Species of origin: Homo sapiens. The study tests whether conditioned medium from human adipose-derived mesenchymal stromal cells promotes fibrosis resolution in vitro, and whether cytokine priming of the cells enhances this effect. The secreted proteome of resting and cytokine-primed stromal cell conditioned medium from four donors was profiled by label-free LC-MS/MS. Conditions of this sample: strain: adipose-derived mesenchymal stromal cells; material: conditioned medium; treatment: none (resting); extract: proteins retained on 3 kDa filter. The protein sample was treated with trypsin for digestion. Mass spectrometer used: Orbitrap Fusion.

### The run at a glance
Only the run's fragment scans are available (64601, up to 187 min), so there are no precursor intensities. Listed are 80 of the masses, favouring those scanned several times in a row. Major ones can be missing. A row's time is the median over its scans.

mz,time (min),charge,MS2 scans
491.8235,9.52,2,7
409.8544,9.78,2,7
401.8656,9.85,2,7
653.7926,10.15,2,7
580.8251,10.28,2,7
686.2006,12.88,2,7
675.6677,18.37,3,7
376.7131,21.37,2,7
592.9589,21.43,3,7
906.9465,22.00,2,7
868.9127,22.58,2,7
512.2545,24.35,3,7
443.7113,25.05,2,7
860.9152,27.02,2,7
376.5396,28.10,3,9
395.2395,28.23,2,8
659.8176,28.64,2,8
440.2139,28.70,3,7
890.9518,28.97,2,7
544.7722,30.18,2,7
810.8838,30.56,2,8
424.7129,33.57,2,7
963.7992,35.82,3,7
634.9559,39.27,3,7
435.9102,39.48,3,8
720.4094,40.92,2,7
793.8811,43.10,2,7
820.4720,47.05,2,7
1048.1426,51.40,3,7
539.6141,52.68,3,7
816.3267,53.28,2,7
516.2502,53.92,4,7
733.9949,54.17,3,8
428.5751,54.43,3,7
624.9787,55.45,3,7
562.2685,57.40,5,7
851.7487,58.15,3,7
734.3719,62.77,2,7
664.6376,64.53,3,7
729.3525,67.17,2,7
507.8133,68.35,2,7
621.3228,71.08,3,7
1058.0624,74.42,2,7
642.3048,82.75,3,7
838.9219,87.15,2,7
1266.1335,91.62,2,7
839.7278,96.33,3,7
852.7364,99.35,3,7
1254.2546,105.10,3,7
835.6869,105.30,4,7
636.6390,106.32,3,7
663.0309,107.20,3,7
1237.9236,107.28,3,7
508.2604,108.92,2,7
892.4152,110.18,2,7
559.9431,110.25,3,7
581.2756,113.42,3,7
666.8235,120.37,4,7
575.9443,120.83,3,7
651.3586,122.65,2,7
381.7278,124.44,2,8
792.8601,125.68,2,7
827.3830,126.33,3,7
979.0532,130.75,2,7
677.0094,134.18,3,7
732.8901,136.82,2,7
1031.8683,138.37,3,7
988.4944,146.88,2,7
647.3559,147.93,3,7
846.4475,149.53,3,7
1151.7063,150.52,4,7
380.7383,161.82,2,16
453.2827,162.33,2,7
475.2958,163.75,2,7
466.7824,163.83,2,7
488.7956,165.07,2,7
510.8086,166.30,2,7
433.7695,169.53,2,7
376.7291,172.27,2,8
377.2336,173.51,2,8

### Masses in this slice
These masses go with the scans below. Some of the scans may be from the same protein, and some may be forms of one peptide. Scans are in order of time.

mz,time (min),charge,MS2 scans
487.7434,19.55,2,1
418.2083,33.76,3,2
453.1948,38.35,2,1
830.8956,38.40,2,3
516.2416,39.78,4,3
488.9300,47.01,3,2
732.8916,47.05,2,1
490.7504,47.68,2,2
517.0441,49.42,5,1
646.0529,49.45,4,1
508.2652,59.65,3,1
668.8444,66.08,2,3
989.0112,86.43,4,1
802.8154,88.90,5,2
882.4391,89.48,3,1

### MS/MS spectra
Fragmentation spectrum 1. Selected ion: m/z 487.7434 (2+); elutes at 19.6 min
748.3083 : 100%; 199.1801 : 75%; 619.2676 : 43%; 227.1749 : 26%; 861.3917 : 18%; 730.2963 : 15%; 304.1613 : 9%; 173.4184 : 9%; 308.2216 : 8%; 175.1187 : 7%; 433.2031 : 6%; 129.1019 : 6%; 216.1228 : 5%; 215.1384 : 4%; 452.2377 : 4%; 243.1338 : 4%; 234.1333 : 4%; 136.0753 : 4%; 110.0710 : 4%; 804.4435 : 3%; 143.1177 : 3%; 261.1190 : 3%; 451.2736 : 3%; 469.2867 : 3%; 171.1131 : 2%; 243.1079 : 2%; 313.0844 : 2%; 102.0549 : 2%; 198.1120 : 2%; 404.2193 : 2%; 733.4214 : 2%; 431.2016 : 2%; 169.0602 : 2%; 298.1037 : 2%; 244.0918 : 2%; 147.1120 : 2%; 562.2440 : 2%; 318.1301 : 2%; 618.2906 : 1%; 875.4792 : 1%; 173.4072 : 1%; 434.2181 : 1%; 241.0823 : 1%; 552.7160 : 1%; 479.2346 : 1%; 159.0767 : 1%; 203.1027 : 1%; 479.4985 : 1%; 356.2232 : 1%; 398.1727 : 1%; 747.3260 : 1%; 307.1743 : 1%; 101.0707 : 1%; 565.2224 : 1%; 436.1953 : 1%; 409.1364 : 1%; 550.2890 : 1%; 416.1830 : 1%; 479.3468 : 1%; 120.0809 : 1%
Proposed sequence: LLEGEEER (confidence 99%)
Ions assigned:
748.3083,y6
199.1801,a2
619.2676,y5
227.1749,b2
861.3917,y7
730.2963,y6-18
304.1613,y2
175.1187,y1
433.2031,y3
215.1384,internal LE-28
243.1338,internal LE
102.0549,imm. E
431.2016,y7^2+
562.2440,y4

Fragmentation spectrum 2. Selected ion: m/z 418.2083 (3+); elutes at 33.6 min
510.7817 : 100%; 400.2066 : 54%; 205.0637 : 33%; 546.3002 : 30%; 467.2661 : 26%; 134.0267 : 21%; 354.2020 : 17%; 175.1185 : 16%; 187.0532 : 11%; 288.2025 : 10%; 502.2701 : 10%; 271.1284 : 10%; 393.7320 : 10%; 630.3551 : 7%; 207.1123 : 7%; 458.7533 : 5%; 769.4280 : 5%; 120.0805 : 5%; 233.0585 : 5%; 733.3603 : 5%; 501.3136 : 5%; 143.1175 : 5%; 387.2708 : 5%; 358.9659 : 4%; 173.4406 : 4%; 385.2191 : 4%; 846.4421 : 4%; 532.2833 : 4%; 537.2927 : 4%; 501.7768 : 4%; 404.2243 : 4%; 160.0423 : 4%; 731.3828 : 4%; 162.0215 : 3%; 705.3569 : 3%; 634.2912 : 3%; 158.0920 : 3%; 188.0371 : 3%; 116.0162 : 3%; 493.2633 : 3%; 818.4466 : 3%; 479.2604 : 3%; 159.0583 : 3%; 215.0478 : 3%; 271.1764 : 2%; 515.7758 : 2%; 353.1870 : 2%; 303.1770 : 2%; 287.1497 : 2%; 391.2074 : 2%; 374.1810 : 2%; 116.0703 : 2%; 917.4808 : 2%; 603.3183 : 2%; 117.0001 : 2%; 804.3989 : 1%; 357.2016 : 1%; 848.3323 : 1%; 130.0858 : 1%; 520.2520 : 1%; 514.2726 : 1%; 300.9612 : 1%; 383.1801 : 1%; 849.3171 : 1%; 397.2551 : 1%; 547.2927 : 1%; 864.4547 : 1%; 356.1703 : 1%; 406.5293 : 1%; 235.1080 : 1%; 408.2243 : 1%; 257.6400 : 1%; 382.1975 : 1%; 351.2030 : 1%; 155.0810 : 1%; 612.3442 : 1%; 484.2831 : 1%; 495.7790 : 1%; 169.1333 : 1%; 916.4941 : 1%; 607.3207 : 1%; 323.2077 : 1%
Proposed sequence: C[Carboxymethyl]ASFRENVLR (confidence 99%)
Ions assigned:
510.7817,y8^2+
205.0637,a2
546.3002,y9^2+
467.2661,y7^2+
134.0267,a1
175.1185,y1
288.2025,y2
502.2701,y8-17^2+
393.7320,y6^2+
630.3551,y5
207.1123,internal SF-28
458.7533,y7-17^2+
769.4280,y6-17
120.0805,imm. F
233.0585,b2
501.3136,y4
387.2708,y3
385.2191,y6-17^2+
537.2927,y9-18^2+
501.7768,y8-18^2+
158.0920,y1-17
215.0478,b2-18
271.1764,y2-17
391.2074,internal SFR
848.3323,b7-18
520.2520,internal SFRE
849.3171,b7-17
235.1080,internal SF
612.3442,y5-18
484.2831,y4-17
916.4941,y7-17
Likely co-fragmented peptide: GIPGPVGAAGATGAR (3+), giving y3 303.1770, y4 404.2243, y6 532.2833, y7 603.3183, y9 731.3828

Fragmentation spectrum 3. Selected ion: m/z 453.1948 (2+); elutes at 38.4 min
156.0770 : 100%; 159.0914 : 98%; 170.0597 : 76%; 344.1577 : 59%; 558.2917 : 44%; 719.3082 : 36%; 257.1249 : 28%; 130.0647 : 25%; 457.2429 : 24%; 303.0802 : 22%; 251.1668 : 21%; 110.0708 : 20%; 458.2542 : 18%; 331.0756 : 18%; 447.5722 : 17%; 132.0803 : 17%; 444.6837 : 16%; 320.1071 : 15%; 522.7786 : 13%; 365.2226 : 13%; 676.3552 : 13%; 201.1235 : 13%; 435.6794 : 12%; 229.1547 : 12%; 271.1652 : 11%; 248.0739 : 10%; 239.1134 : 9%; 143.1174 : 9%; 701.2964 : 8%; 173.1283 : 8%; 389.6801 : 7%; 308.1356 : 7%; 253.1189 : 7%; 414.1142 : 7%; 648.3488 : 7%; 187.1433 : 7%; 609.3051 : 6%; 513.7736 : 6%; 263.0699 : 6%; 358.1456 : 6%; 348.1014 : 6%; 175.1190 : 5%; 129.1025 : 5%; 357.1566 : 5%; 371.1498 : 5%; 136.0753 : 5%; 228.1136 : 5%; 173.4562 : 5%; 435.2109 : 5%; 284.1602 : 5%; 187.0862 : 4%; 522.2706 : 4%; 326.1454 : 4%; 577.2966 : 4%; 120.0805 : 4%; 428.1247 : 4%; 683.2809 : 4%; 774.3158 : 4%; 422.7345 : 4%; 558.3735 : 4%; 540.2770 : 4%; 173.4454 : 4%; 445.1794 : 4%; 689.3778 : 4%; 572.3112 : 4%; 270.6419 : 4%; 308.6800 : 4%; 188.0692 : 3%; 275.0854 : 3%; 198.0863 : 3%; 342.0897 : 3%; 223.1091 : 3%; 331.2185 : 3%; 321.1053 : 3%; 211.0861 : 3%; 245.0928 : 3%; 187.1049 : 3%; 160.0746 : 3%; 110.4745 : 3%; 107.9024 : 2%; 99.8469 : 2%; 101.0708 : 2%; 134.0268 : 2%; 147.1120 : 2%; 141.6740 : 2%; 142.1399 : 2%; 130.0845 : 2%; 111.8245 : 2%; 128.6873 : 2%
Proposed sequence: WC[Carboxymethyl]TISTH (confidence 99%)
Ions assigned:
156.0770,y1
159.0914,imm. W
344.1577,y3
558.2917,y5
719.3082,y6
257.1249,y2
457.2429,y4
110.0708,imm. H
444.6837,precursor-17^2+
320.1071,a2
201.1235,internal IS
239.1134,y2-18
701.2964,y6-18
173.1283,internal IS-28
263.0699,internal C[Carboxymethyl]T
348.1014,b2
326.1454,y3-18
540.2770,y5-18
270.6419,y5-18^2+

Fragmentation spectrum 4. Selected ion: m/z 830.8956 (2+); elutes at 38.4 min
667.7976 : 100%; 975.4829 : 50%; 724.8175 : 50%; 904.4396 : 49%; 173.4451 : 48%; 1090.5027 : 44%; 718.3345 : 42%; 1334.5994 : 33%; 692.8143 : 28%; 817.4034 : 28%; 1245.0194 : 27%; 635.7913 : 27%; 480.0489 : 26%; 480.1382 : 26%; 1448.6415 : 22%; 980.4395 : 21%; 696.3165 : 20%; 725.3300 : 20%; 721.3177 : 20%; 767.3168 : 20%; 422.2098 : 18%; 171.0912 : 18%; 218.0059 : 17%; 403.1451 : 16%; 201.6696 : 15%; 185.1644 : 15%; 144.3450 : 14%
Proposed sequence: LVGGPM[Oxidation]DASVEEEGVR (confidence 99%)
Ions assigned:
667.7976,y12^2+
975.4829,y9
724.8175,y14^2+
904.4396,y8
1090.5027,y10
718.3345,y6
1334.5994,y12
817.4034,y7
1448.6415,y14
696.3165,y13^2+
185.1644,a2

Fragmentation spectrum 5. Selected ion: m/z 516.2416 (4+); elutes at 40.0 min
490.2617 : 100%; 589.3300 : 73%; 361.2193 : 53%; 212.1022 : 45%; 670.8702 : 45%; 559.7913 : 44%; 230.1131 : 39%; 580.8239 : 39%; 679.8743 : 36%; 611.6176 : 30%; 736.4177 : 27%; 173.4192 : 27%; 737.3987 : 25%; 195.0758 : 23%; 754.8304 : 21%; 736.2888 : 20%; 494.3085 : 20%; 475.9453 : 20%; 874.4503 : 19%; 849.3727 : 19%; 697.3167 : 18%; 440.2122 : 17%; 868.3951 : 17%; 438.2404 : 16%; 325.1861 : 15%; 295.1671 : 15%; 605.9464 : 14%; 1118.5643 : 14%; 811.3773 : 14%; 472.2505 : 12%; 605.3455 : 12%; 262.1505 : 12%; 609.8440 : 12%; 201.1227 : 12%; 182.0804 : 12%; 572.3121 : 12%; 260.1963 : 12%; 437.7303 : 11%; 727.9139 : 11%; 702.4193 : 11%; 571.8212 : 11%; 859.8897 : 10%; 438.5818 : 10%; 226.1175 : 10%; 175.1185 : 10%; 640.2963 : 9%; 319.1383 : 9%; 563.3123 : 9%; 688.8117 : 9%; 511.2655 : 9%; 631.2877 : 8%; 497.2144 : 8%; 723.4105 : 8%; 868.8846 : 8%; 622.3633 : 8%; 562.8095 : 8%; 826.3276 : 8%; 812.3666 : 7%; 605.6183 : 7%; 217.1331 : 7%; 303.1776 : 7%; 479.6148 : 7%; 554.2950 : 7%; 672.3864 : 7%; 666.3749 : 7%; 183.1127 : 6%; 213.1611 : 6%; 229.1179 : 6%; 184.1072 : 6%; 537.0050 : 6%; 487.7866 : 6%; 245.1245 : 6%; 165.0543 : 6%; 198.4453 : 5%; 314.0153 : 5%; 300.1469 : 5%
Proposed sequence: TQPNLDNC[Carboxymethyl]PFHDQPHLK (confidence 99%)
Ions assigned:
212.1022,b2-18
559.7913,y9^2+
230.1131,b2
611.6176,y15^3+
737.3987,y6
754.8304,y12^2+
494.3085,y4
874.4503,y7
697.3167,y11^2+
440.2122,internal PNLD
868.3951,y14^2+
325.1861,internal PNL
1118.5643,y9
811.3773,y13^2+
605.3455,y5-17
260.1963,y2
437.7303,y7^2+
859.8897,y14-17^2+
640.2963,y10^2+
688.8117,y11-17^2+
511.2655,y8^2+
631.2877,y10-18^2+
497.2144,internal PFHD
622.3633,y5
303.1776,y5-17^2+
554.2950,b5

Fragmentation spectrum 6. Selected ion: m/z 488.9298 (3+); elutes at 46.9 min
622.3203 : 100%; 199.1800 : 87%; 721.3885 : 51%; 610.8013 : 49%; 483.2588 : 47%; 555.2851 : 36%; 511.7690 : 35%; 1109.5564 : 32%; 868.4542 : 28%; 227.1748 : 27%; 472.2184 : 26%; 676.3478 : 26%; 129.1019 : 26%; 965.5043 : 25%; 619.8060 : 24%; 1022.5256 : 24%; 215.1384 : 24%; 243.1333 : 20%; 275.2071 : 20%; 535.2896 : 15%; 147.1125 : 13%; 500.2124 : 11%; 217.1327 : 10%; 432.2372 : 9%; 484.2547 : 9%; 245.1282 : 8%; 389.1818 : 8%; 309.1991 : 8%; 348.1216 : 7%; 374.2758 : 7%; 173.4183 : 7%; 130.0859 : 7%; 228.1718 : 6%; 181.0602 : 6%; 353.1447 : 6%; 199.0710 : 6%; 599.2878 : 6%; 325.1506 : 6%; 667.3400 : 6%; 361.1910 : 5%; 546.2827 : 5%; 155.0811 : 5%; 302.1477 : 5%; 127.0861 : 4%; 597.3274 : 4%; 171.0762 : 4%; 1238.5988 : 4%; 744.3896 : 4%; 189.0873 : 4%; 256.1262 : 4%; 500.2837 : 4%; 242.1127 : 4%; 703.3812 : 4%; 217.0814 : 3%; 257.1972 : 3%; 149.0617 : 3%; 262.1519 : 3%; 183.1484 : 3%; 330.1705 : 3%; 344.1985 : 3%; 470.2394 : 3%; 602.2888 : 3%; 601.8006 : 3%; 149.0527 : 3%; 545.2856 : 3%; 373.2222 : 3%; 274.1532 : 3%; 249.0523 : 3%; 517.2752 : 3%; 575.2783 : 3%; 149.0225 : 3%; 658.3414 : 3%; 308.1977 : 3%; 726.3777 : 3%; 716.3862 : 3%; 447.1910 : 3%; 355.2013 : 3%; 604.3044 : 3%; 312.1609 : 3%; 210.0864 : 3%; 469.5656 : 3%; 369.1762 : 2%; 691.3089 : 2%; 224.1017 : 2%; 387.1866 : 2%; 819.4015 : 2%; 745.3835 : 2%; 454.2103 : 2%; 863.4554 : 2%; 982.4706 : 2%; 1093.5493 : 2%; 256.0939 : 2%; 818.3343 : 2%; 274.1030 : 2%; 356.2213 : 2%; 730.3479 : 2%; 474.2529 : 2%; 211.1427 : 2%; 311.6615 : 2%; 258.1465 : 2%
Proposed sequence: ILESGPFVSC[Carboxymethyl]VKK (confidence 99%)
Ions assigned:
622.3203,y5
199.1800,a2
721.3885,y6
610.8013,y11-18^2+
483.2588,y8^2+
555.2851,y10^2+
511.7690,y9^2+
1109.5564,y10
868.4542,y7
227.1748,b2
676.3478,y12^2+
129.1019,y1-18
965.5043,y8
619.8060,y11^2+
1022.5256,y9
215.1384,internal LE-28
243.1333,internal LE
275.2071,y2
535.2896,y4
147.1125,y1
217.1327,internal PF-28
245.1282,internal PF
389.1818,internal C[Carboxymethyl]VK
348.1216,internal VSC[Carboxymethyl]
374.2758,y3
130.0859,y1-17
228.1718,internal VK
199.0710,internal ES-18
667.3400,y12-18^2+
546.2827,y10-18^2+
155.0811,internal GP
302.1477,internal GPF
127.0861,internal GP-28
597.3274,b6
1238.5988,y11
744.3896,b7
189.0873,internal ES-28
242.1127,internal SGP
703.3812,y6-18
217.0814,internal ES
257.1972,y2-18
344.1985,internal PFV
249.0523,internal SC[Carboxymethyl]
517.2752,y4-18
726.3777,b7-18
447.1910,internal VSC[Carboxymethyl]V
604.3044,y5-18
691.3089,internal PFVSC[Carboxymethyl]V
224.1017,internal SGP-18
387.1866,internal LESG
256.0939,internal ESG-18
274.1030,internal ESG
474.2529,y8-18^2+
311.6615,y5^2+

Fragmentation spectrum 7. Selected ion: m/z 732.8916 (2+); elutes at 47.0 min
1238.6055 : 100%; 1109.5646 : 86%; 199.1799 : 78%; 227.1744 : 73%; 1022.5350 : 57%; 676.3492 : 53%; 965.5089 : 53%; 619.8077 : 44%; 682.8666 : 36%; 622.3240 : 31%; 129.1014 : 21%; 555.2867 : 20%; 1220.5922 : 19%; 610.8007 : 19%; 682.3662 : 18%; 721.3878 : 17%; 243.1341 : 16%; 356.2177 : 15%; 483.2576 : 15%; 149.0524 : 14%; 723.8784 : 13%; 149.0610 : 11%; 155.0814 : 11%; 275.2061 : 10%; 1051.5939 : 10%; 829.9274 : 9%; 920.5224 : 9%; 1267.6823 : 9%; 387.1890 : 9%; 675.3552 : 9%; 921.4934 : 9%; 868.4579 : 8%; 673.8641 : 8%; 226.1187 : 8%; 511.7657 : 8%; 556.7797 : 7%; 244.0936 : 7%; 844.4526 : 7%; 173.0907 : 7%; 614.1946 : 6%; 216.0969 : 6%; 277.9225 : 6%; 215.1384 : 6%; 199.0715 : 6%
The same neutral mass as scan 6, at another charge and at about the same time. Recurring here: scan 6's y8^2+, y9, y9^2+, y10, y10^2+, y11, y11^2+ and y12^2+.
Proposed sequence: ILESGPFVSC[Carboxymethyl]VKK (confidence 99%)
Ions assigned:
1238.6055,y11
1109.5646,y10
199.1799,a2
227.1744,b2
1022.5350,y9
676.3492,y12^2+
965.5089,y8
619.8077,y11^2+
622.3240,y5
129.1014,y1-18
555.2867,y10^2+
1220.5922,y11-18
610.8007,y11-18^2+
721.3878,y6
243.1341,internal LE
356.2177,b3
483.2576,y8^2+
723.8784,precursor-18^2+
155.0814,internal GP
275.2061,y2
387.1890,internal LESG
868.4579,y7
511.7657,y9^2+
215.1384,internal LE-28

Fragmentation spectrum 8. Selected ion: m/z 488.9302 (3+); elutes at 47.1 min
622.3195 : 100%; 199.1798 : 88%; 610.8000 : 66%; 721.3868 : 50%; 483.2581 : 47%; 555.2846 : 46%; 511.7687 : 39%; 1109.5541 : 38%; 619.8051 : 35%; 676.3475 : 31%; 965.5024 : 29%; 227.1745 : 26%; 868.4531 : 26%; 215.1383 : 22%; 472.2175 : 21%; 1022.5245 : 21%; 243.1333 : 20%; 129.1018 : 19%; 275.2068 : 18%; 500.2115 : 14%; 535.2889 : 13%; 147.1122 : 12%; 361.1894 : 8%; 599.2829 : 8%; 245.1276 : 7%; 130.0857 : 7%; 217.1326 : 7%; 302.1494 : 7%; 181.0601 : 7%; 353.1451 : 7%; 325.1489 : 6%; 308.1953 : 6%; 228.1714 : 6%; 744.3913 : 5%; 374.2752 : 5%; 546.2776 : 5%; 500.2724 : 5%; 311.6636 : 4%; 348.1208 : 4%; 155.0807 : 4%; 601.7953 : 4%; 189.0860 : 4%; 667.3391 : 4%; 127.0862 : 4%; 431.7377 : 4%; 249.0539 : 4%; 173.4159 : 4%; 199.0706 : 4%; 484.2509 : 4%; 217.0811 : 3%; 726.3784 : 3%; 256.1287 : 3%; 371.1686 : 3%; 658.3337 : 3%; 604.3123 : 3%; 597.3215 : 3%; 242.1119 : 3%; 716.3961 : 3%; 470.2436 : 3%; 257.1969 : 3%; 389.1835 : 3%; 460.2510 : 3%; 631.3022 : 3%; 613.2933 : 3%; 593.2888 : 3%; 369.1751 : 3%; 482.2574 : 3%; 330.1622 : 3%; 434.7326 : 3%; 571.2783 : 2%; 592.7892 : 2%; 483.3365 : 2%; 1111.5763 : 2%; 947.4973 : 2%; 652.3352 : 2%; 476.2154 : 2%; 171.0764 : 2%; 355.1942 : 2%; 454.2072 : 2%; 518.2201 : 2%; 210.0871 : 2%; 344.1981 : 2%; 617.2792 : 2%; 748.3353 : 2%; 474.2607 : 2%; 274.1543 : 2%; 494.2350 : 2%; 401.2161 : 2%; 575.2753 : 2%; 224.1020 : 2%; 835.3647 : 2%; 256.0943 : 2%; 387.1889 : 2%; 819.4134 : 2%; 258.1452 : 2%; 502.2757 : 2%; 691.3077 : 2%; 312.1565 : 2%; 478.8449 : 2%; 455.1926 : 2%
The same neutral mass as scan 7, at another charge and at about the same time. The peaks in common include that scan's y8, y8^2+, y9, y9^2+, y10, y10^2+, y11^2+ and y12^2+.
Proposed sequence: ILESGPFVSC[Carboxymethyl]VKK (confidence 99%)
Ions assigned:
622.3195,y5
199.1798,a2
610.8000,y11-18^2+
721.3868,y6
483.2581,y8^2+
555.2846,y10^2+
511.7687,y9^2+
1109.5541,y10
619.8051,y11^2+
676.3475,y12^2+
965.5024,y8
227.1745,b2
868.4531,y7
215.1383,internal LE-28
1022.5245,y9
243.1333,internal LE
129.1018,y1-18
275.2068,y2
535.2889,y4
147.1122,y1
245.1276,internal PF
130.0857,y1-17
217.1326,internal PF-28
302.1494,internal GPF
228.1714,internal VK
744.3913,b7
374.2752,y3
546.2776,y10-18^2+
500.2724,b5
311.6636,y5^2+
348.1208,internal VSC[Carboxymethyl]
155.0807,internal GP
189.0860,internal ES-28
667.3391,y12-18^2+
127.0862,internal GP-28
249.0539,internal SC[Carboxymethyl]
199.0706,internal ES-18
217.0811,internal ES
726.3784,b7-18
604.3123,y5-18
597.3215,b6
242.1119,internal SGP
716.3961,a7
257.1969,y2-18
389.1835,internal C[Carboxymethyl]VK
482.2574,b5-18
330.1622,internal LES
434.7326,y7^2+
947.4973,y8-18
476.2154,internal SC[Carboxymethyl]VK
344.1981,internal PFV
401.2161,internal GPFV
224.1020,internal SGP-18
387.1889,internal LESG
691.3077,internal PFVSC[Carboxymethyl]V
312.1565,internal LES-18

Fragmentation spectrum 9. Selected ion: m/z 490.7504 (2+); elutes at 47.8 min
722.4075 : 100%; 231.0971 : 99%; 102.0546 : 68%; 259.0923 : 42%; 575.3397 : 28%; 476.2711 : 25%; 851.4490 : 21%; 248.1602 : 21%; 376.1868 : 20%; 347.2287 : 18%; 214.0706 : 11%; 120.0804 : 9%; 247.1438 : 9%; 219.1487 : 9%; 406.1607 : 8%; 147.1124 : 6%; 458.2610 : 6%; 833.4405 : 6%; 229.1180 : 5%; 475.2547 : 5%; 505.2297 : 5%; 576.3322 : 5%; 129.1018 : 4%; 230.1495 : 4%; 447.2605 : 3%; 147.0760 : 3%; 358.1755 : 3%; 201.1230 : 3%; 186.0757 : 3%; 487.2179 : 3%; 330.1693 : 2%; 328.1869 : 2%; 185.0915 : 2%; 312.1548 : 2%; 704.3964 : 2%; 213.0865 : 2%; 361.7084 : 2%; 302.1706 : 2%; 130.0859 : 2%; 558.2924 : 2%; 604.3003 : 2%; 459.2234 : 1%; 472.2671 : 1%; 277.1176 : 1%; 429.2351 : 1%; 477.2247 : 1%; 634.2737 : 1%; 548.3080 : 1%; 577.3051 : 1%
Proposed sequence: not identified

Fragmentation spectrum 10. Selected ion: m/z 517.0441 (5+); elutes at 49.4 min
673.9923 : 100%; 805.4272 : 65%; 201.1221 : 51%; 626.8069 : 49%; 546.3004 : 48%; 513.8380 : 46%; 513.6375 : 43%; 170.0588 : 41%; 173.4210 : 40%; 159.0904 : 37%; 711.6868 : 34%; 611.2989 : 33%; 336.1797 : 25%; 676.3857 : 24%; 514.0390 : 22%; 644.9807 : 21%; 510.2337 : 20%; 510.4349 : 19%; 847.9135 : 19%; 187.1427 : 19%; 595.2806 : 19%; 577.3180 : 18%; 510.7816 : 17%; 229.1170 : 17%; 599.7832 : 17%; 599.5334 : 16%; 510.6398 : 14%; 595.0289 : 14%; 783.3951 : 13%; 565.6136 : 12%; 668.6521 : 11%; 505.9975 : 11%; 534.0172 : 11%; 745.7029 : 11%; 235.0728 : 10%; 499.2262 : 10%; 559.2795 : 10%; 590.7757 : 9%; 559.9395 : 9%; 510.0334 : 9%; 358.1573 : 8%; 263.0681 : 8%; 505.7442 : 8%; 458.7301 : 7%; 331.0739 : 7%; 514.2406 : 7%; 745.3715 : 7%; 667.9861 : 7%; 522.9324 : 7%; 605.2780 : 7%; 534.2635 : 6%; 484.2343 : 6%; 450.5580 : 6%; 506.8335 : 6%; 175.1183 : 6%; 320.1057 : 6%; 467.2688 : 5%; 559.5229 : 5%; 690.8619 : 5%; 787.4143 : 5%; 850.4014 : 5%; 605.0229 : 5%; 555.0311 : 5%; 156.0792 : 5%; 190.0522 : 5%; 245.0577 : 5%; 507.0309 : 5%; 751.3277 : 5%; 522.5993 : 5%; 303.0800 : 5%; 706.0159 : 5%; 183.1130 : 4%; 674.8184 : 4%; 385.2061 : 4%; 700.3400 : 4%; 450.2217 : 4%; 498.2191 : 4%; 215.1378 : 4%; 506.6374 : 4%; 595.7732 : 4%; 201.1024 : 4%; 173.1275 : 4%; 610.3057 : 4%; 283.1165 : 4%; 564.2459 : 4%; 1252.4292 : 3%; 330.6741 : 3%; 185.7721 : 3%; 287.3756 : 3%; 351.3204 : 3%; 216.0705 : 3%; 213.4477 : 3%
Compared with scan 2, this peptide measures about 1328.58 Da heavier. Shared peaks include scan 2's y1, y7^2+, y8^2+ and y9^2+.
Proposed sequence: WC[Carboxymethyl]TISTHEANKC[Carboxymethyl]ASFRENVLR (confidence 99%)
Ions assigned:
673.9923,y17^3+
626.8069,y10^2+
546.3004,y9^2+
513.8380,precursor-17^5+ isotope
513.6375,precursor-17^5+
159.0904,imm. W
711.6868,y18^3+
611.2989,y15^3+
514.0390,precursor-17^5+ 2nd isotope
644.9807,y16^3+
847.9135,y14^2+
510.7816,y8^2+
783.3951,y13^2+
565.6136,y14^3+
745.7029,y19^3+ isotope
514.2406,precursor-17^5+ 3rd isotope
745.3715,y19^3+
522.9324,y13^3+ isotope
175.1183,y1
320.1057,a2
467.2688,y7^2+
690.8619,y11^2+
522.5993,y13^3+

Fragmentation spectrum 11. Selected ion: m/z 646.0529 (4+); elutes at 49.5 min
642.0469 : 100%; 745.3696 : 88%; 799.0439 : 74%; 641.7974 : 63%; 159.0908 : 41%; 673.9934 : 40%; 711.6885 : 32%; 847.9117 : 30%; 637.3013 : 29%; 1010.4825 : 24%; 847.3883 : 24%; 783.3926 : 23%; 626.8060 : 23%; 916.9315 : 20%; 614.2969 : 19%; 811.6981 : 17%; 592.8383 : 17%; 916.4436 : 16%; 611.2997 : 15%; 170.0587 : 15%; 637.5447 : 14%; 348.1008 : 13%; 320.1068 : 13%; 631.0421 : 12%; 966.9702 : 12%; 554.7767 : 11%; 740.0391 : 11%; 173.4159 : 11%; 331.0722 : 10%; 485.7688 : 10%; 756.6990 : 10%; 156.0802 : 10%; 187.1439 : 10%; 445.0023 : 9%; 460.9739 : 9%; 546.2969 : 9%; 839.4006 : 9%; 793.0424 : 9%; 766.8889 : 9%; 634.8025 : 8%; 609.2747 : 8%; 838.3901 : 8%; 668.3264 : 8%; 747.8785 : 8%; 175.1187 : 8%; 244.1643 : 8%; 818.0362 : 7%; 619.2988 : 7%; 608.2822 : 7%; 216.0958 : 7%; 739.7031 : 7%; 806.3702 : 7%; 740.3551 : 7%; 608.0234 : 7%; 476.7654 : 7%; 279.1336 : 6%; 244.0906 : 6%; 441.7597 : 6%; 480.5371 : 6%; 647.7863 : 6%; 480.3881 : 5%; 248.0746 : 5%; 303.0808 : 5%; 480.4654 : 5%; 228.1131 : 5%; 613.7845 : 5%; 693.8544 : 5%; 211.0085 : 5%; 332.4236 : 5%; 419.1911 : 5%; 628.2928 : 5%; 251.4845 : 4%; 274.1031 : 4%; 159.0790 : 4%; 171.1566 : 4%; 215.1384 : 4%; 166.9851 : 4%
The same neutral mass as scan 10, at another charge and at about the same time. Recurring here: scan 10's y9^2+, y10^2+, y13^2+, y14^2+, y15^3+, y17^3+, y18^3+ and y19^3+.
Proposed sequence: WC[Carboxymethyl]TISTHEANKC[Carboxymethyl]ASFRENVLR (confidence 99%)
Ions assigned:
642.0469,precursor-17^4+ isotope
745.3696,y19^3+
799.0439,y20^3+
641.7974,precursor-17^4+
159.0908,imm. W
673.9934,y17^3+
711.6885,y18^3+
847.9117,y14^2+
1010.4825,y17^2+
783.3926,y13^2+
626.8060,y10^2+
916.4436,y15^2+
611.2997,y15^3+
348.1008,b2
320.1068,a2
966.9702,y16^2+
187.1439,internal TI-28
546.2969,y9^2+
839.4006,y14-17^2+
747.8785,y12^2+
175.1187,y1
216.0958,internal EN-28
244.0906,internal EN
215.1384,internal TI

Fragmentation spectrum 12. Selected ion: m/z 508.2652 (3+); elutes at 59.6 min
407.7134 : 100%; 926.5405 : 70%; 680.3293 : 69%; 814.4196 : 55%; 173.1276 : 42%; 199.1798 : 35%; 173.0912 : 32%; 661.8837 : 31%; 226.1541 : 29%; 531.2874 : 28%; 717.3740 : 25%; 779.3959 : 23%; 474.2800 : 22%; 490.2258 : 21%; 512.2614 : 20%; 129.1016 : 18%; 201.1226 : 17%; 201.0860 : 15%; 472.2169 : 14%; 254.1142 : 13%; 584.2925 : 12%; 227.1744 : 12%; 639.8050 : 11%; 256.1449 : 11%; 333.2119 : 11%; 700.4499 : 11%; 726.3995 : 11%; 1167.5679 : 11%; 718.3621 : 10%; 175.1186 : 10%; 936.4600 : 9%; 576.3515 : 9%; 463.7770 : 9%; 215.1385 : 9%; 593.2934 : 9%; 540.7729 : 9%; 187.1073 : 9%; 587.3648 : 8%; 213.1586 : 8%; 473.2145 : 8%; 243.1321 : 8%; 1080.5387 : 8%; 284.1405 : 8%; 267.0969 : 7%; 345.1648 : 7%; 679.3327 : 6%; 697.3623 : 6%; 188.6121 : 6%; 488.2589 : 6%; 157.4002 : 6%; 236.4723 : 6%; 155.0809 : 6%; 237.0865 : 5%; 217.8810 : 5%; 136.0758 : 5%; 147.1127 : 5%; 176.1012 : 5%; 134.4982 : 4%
Compared with scan 8, the neutral mass is about 58.00 Da heavier. The peaks in common include that scan's b2 and y1. Shifted by that mass, divided by the ion's charge: that scan's y2 to 333.2119, y4 to 593.2934, y5 to 680.3293, y6 to 779.3959, y8^2+ to 512.2614.
Proposed sequence: ILESGPFVSC[Carboxymethyl]VK[Carboxymethyl]K (confidence 75%)
Ions assigned:
680.3293,y5
199.1798,a2
779.3959,y6
512.2614,y8^2+
129.1016,y1-18
584.2925,y10^2+
227.1744,b2
639.8050,y11-18^2+
333.2119,y2
1167.5679,y10
593.2934,y4
540.7729,y9^2+
1080.5387,y9
147.1127,y1

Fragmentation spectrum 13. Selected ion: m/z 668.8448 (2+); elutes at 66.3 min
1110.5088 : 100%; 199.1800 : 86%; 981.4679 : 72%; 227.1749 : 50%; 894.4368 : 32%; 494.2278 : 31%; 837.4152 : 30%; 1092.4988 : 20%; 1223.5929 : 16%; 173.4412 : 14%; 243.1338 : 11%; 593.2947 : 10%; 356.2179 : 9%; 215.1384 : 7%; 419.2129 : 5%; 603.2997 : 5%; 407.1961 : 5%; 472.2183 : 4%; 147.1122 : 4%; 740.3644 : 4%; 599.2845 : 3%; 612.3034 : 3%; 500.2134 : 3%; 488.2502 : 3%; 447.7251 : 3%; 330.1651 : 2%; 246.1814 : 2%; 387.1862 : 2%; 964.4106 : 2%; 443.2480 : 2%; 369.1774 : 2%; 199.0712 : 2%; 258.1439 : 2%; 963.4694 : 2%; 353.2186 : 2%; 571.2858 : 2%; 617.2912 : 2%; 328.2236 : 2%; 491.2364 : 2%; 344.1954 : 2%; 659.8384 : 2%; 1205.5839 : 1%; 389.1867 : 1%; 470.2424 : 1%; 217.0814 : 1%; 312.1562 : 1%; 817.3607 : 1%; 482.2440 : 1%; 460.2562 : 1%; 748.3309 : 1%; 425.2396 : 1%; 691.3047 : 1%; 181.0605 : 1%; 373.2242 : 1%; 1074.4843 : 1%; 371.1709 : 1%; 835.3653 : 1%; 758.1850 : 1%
Compared with scan 6, this peptide measures about 128.09 Da lighter. The peaks in common include that scan's b2 and y1. Moved by the same mass: that scan's y3 to 246.1814 (y2 here), y4 to 407.1961 (y3 here), y5 to 494.2278 (y4 here), y6 to 593.2947 (y5 here), y7 to 740.3644 (y6 here).
Proposed sequence: ILESGPFVSC[Carboxymethyl]VK (confidence 99%)
Ions assigned:
1110.5088,y10
199.1800,a2
981.4679,y9
227.1749,b2
894.4368,y8
494.2278,y4
837.4152,y7
1092.4988,y10-18
1223.5929,y11
243.1338,internal LE
593.2947,y5
356.2179,b3
215.1384,internal LE-28
419.2129,y7^2+
603.2997,y11-18^2+
407.1961,y3
147.1122,y1
740.3644,y6
612.3034,y11^2+
447.7251,y8^2+
330.1651,internal LES
246.1814,y2
387.1862,internal LESG
443.2480,b4
199.0712,internal ES-18
963.4694,y9-18
328.2236,a3
491.2364,y9^2+
344.1954,internal PFV
659.8384,precursor-18^2+
1205.5839,y11-18
389.1867,y3-18
217.0814,internal ES
312.1562,internal LES-18
425.2396,b4-18

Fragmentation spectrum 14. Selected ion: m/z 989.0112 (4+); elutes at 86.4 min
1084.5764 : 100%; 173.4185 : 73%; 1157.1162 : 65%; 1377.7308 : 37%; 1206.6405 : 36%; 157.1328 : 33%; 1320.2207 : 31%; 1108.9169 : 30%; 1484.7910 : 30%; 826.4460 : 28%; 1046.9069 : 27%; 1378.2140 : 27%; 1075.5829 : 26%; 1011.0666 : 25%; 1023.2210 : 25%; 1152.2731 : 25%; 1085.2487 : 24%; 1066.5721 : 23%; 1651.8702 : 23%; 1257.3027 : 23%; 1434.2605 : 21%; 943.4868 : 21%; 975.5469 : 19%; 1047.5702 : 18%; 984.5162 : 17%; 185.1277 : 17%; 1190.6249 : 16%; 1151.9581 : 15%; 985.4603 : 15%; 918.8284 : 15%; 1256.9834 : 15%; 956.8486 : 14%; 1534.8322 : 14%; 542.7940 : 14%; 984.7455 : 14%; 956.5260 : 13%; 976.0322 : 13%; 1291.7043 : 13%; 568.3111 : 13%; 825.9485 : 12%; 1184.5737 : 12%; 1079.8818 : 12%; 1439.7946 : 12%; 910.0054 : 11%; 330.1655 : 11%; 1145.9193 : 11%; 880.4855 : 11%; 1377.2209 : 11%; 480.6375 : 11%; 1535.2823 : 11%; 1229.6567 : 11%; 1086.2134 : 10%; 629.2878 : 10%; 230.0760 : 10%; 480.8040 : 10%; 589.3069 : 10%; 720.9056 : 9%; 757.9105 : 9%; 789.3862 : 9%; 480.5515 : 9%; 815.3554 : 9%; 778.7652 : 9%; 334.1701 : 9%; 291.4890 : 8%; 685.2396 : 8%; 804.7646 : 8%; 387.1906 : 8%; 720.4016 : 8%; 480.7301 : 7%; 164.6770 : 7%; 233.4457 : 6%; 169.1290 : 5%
Proposed sequence: AISNNEADAVTLDGGLVYEAGLKPN[Deamidated]NLKPVVAEFHGTK (confidence 90%); or AISNNEADAVTLDGGLVYEAGLKPNN[Deamidated]LKPVVAEFHGTK (confidence 5%)
Ions assigned (top candidate):
1084.5764,y10
1157.1162,y21^2+
1377.7308,y26^2+
1206.6405,y22^2+
157.1328,a2
1320.2207,y25^2+
1108.9169,y32^3+
1484.7910,y28^2+
826.4460,y15^2+
1046.9069,y30^3+
1075.5829,y20^2+
1011.0666,y19^2+
1023.2210,y29^3+
1085.2487,y31^3+
1066.5721,y10-18
1651.8702,y15
1434.2605,y27^2+
975.5469,y18^2+
984.5162,precursor-18^4+
185.1277,b2
985.4603,b10
918.8284,y26^3+
1256.9834,y36^3+
542.7940,y10^2+
984.7455,precursor-17^4+
956.5260,y27^3+
1291.7043,y24^2+
568.3111,internal PN[Deamidated]NLK
1439.7946,y13
330.1655,internal TLD
880.4855,y25^3+
629.2878,b6
230.0760,internal N[Deamidated]N
589.3069,y5
720.9056,y13^2+ isotope
789.3862,y7
815.3554,b8
804.7646,y22^3+
387.1906,internal DAVT
720.4016,y13^2+

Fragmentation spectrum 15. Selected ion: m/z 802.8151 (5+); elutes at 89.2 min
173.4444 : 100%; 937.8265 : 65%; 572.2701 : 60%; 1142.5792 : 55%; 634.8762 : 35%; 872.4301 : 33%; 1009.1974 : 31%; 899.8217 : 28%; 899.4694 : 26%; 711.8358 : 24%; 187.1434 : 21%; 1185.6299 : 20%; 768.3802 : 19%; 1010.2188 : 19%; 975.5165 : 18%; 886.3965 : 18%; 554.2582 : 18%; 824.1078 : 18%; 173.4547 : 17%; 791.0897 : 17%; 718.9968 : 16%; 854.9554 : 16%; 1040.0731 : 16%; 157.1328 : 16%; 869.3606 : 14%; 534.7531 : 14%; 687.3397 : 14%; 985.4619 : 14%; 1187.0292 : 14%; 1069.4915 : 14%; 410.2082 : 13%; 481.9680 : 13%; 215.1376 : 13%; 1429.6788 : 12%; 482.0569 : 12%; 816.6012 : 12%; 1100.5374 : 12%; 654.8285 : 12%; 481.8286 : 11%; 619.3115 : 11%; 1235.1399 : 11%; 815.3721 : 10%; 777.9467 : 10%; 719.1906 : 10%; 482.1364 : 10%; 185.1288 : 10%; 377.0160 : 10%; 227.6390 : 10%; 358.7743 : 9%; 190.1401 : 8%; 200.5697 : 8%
Proposed sequence: unassigned

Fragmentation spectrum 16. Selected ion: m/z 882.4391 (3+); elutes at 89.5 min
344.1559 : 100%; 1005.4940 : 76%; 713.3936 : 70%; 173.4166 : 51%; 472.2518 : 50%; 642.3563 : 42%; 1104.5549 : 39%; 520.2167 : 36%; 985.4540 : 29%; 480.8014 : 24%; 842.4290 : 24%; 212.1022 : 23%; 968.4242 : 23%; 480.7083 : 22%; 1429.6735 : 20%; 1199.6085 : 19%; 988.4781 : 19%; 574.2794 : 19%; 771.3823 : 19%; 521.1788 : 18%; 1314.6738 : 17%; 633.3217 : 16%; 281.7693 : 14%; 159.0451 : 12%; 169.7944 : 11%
Proposed sequence: AISNNEADAVTLDGGLVYEAGLKPNN (confidence 90%)
Ions assigned:
344.1559,y3
1005.4940,y9
713.3936,y7
472.2518,y4
642.3563,y6
1104.5549,y10
985.4540,b10
842.4290,y8
212.1022,internal PN
968.4242,b10-17
1429.6735,y14-17
1199.6085,b12
988.4781,y9-17
1314.6738,y13-17

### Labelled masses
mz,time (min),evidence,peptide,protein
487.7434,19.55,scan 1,LLEGEEER,LMNA (or a close relative)
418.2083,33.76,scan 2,C[Carboxymethyl]ASFRENVLR,"TF of Bos taurus, a contaminant"
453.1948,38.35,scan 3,WC[Carboxymethyl]TISTH,"TF of Bos taurus, a contaminant"
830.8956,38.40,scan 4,LVGGPM[Oxidation]DASVEEEGVR,CST3
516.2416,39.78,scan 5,TQPNLDNC[Carboxymethyl]PFHDQPHLK,CST3
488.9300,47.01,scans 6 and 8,ILESGPFVSC[Carboxymethyl]VKK,"TF of Bos taurus, a contaminant"
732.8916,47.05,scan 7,ILESGPFVSC[Carboxymethyl]VKK,"TF of Bos taurus, a contaminant"
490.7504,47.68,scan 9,unknown,-
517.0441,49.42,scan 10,WC[Carboxymethyl]TISTHEANKC[Carboxymethyl]ASFRENVLR,"TF of Bos taurus, a contaminant"
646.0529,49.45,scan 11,WC[Carboxymethyl]TISTHEANKC[Carboxymethyl]ASFRENVLR,"TF of Bos taurus, a contaminant"
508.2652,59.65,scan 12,ILESGPFVSC[Carboxymethyl]VK[Carboxymethyl]K (uncertain),"TF of Bos taurus, a contaminant, if the peptide is right"
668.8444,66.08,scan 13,ILESGPFVSC[Carboxymethyl]VK,"TF of Bos taurus, a contaminant"
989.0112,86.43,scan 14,AISNNEADAVTLDGGLVYEAGLKPN[Deamidated]NLKPVVAEFHGTK (site uncertain),"TF of Bos taurus, a contaminant"
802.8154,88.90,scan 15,unknown,-
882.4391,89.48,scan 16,AISNNEADAVTLDGGLVYEAGLKPNN,"TF of Bos taurus, a contaminant"

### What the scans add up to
- Scans 2, 3, 6, 7, 8, 10, 11, 13, 14 and 16: 7 peptides of Serotransferrin (TF, Q29443, Bos taurus), a common contaminant. These scans cover residues 27-60 and 69-106 of its 704 residues. Scan 12 may belong here too.
- Scans 4 and 5: 2 peptides of Cystatin-C (CST3, P01034). These scans cover residues 35-50 and 102-118 of its 146 residues.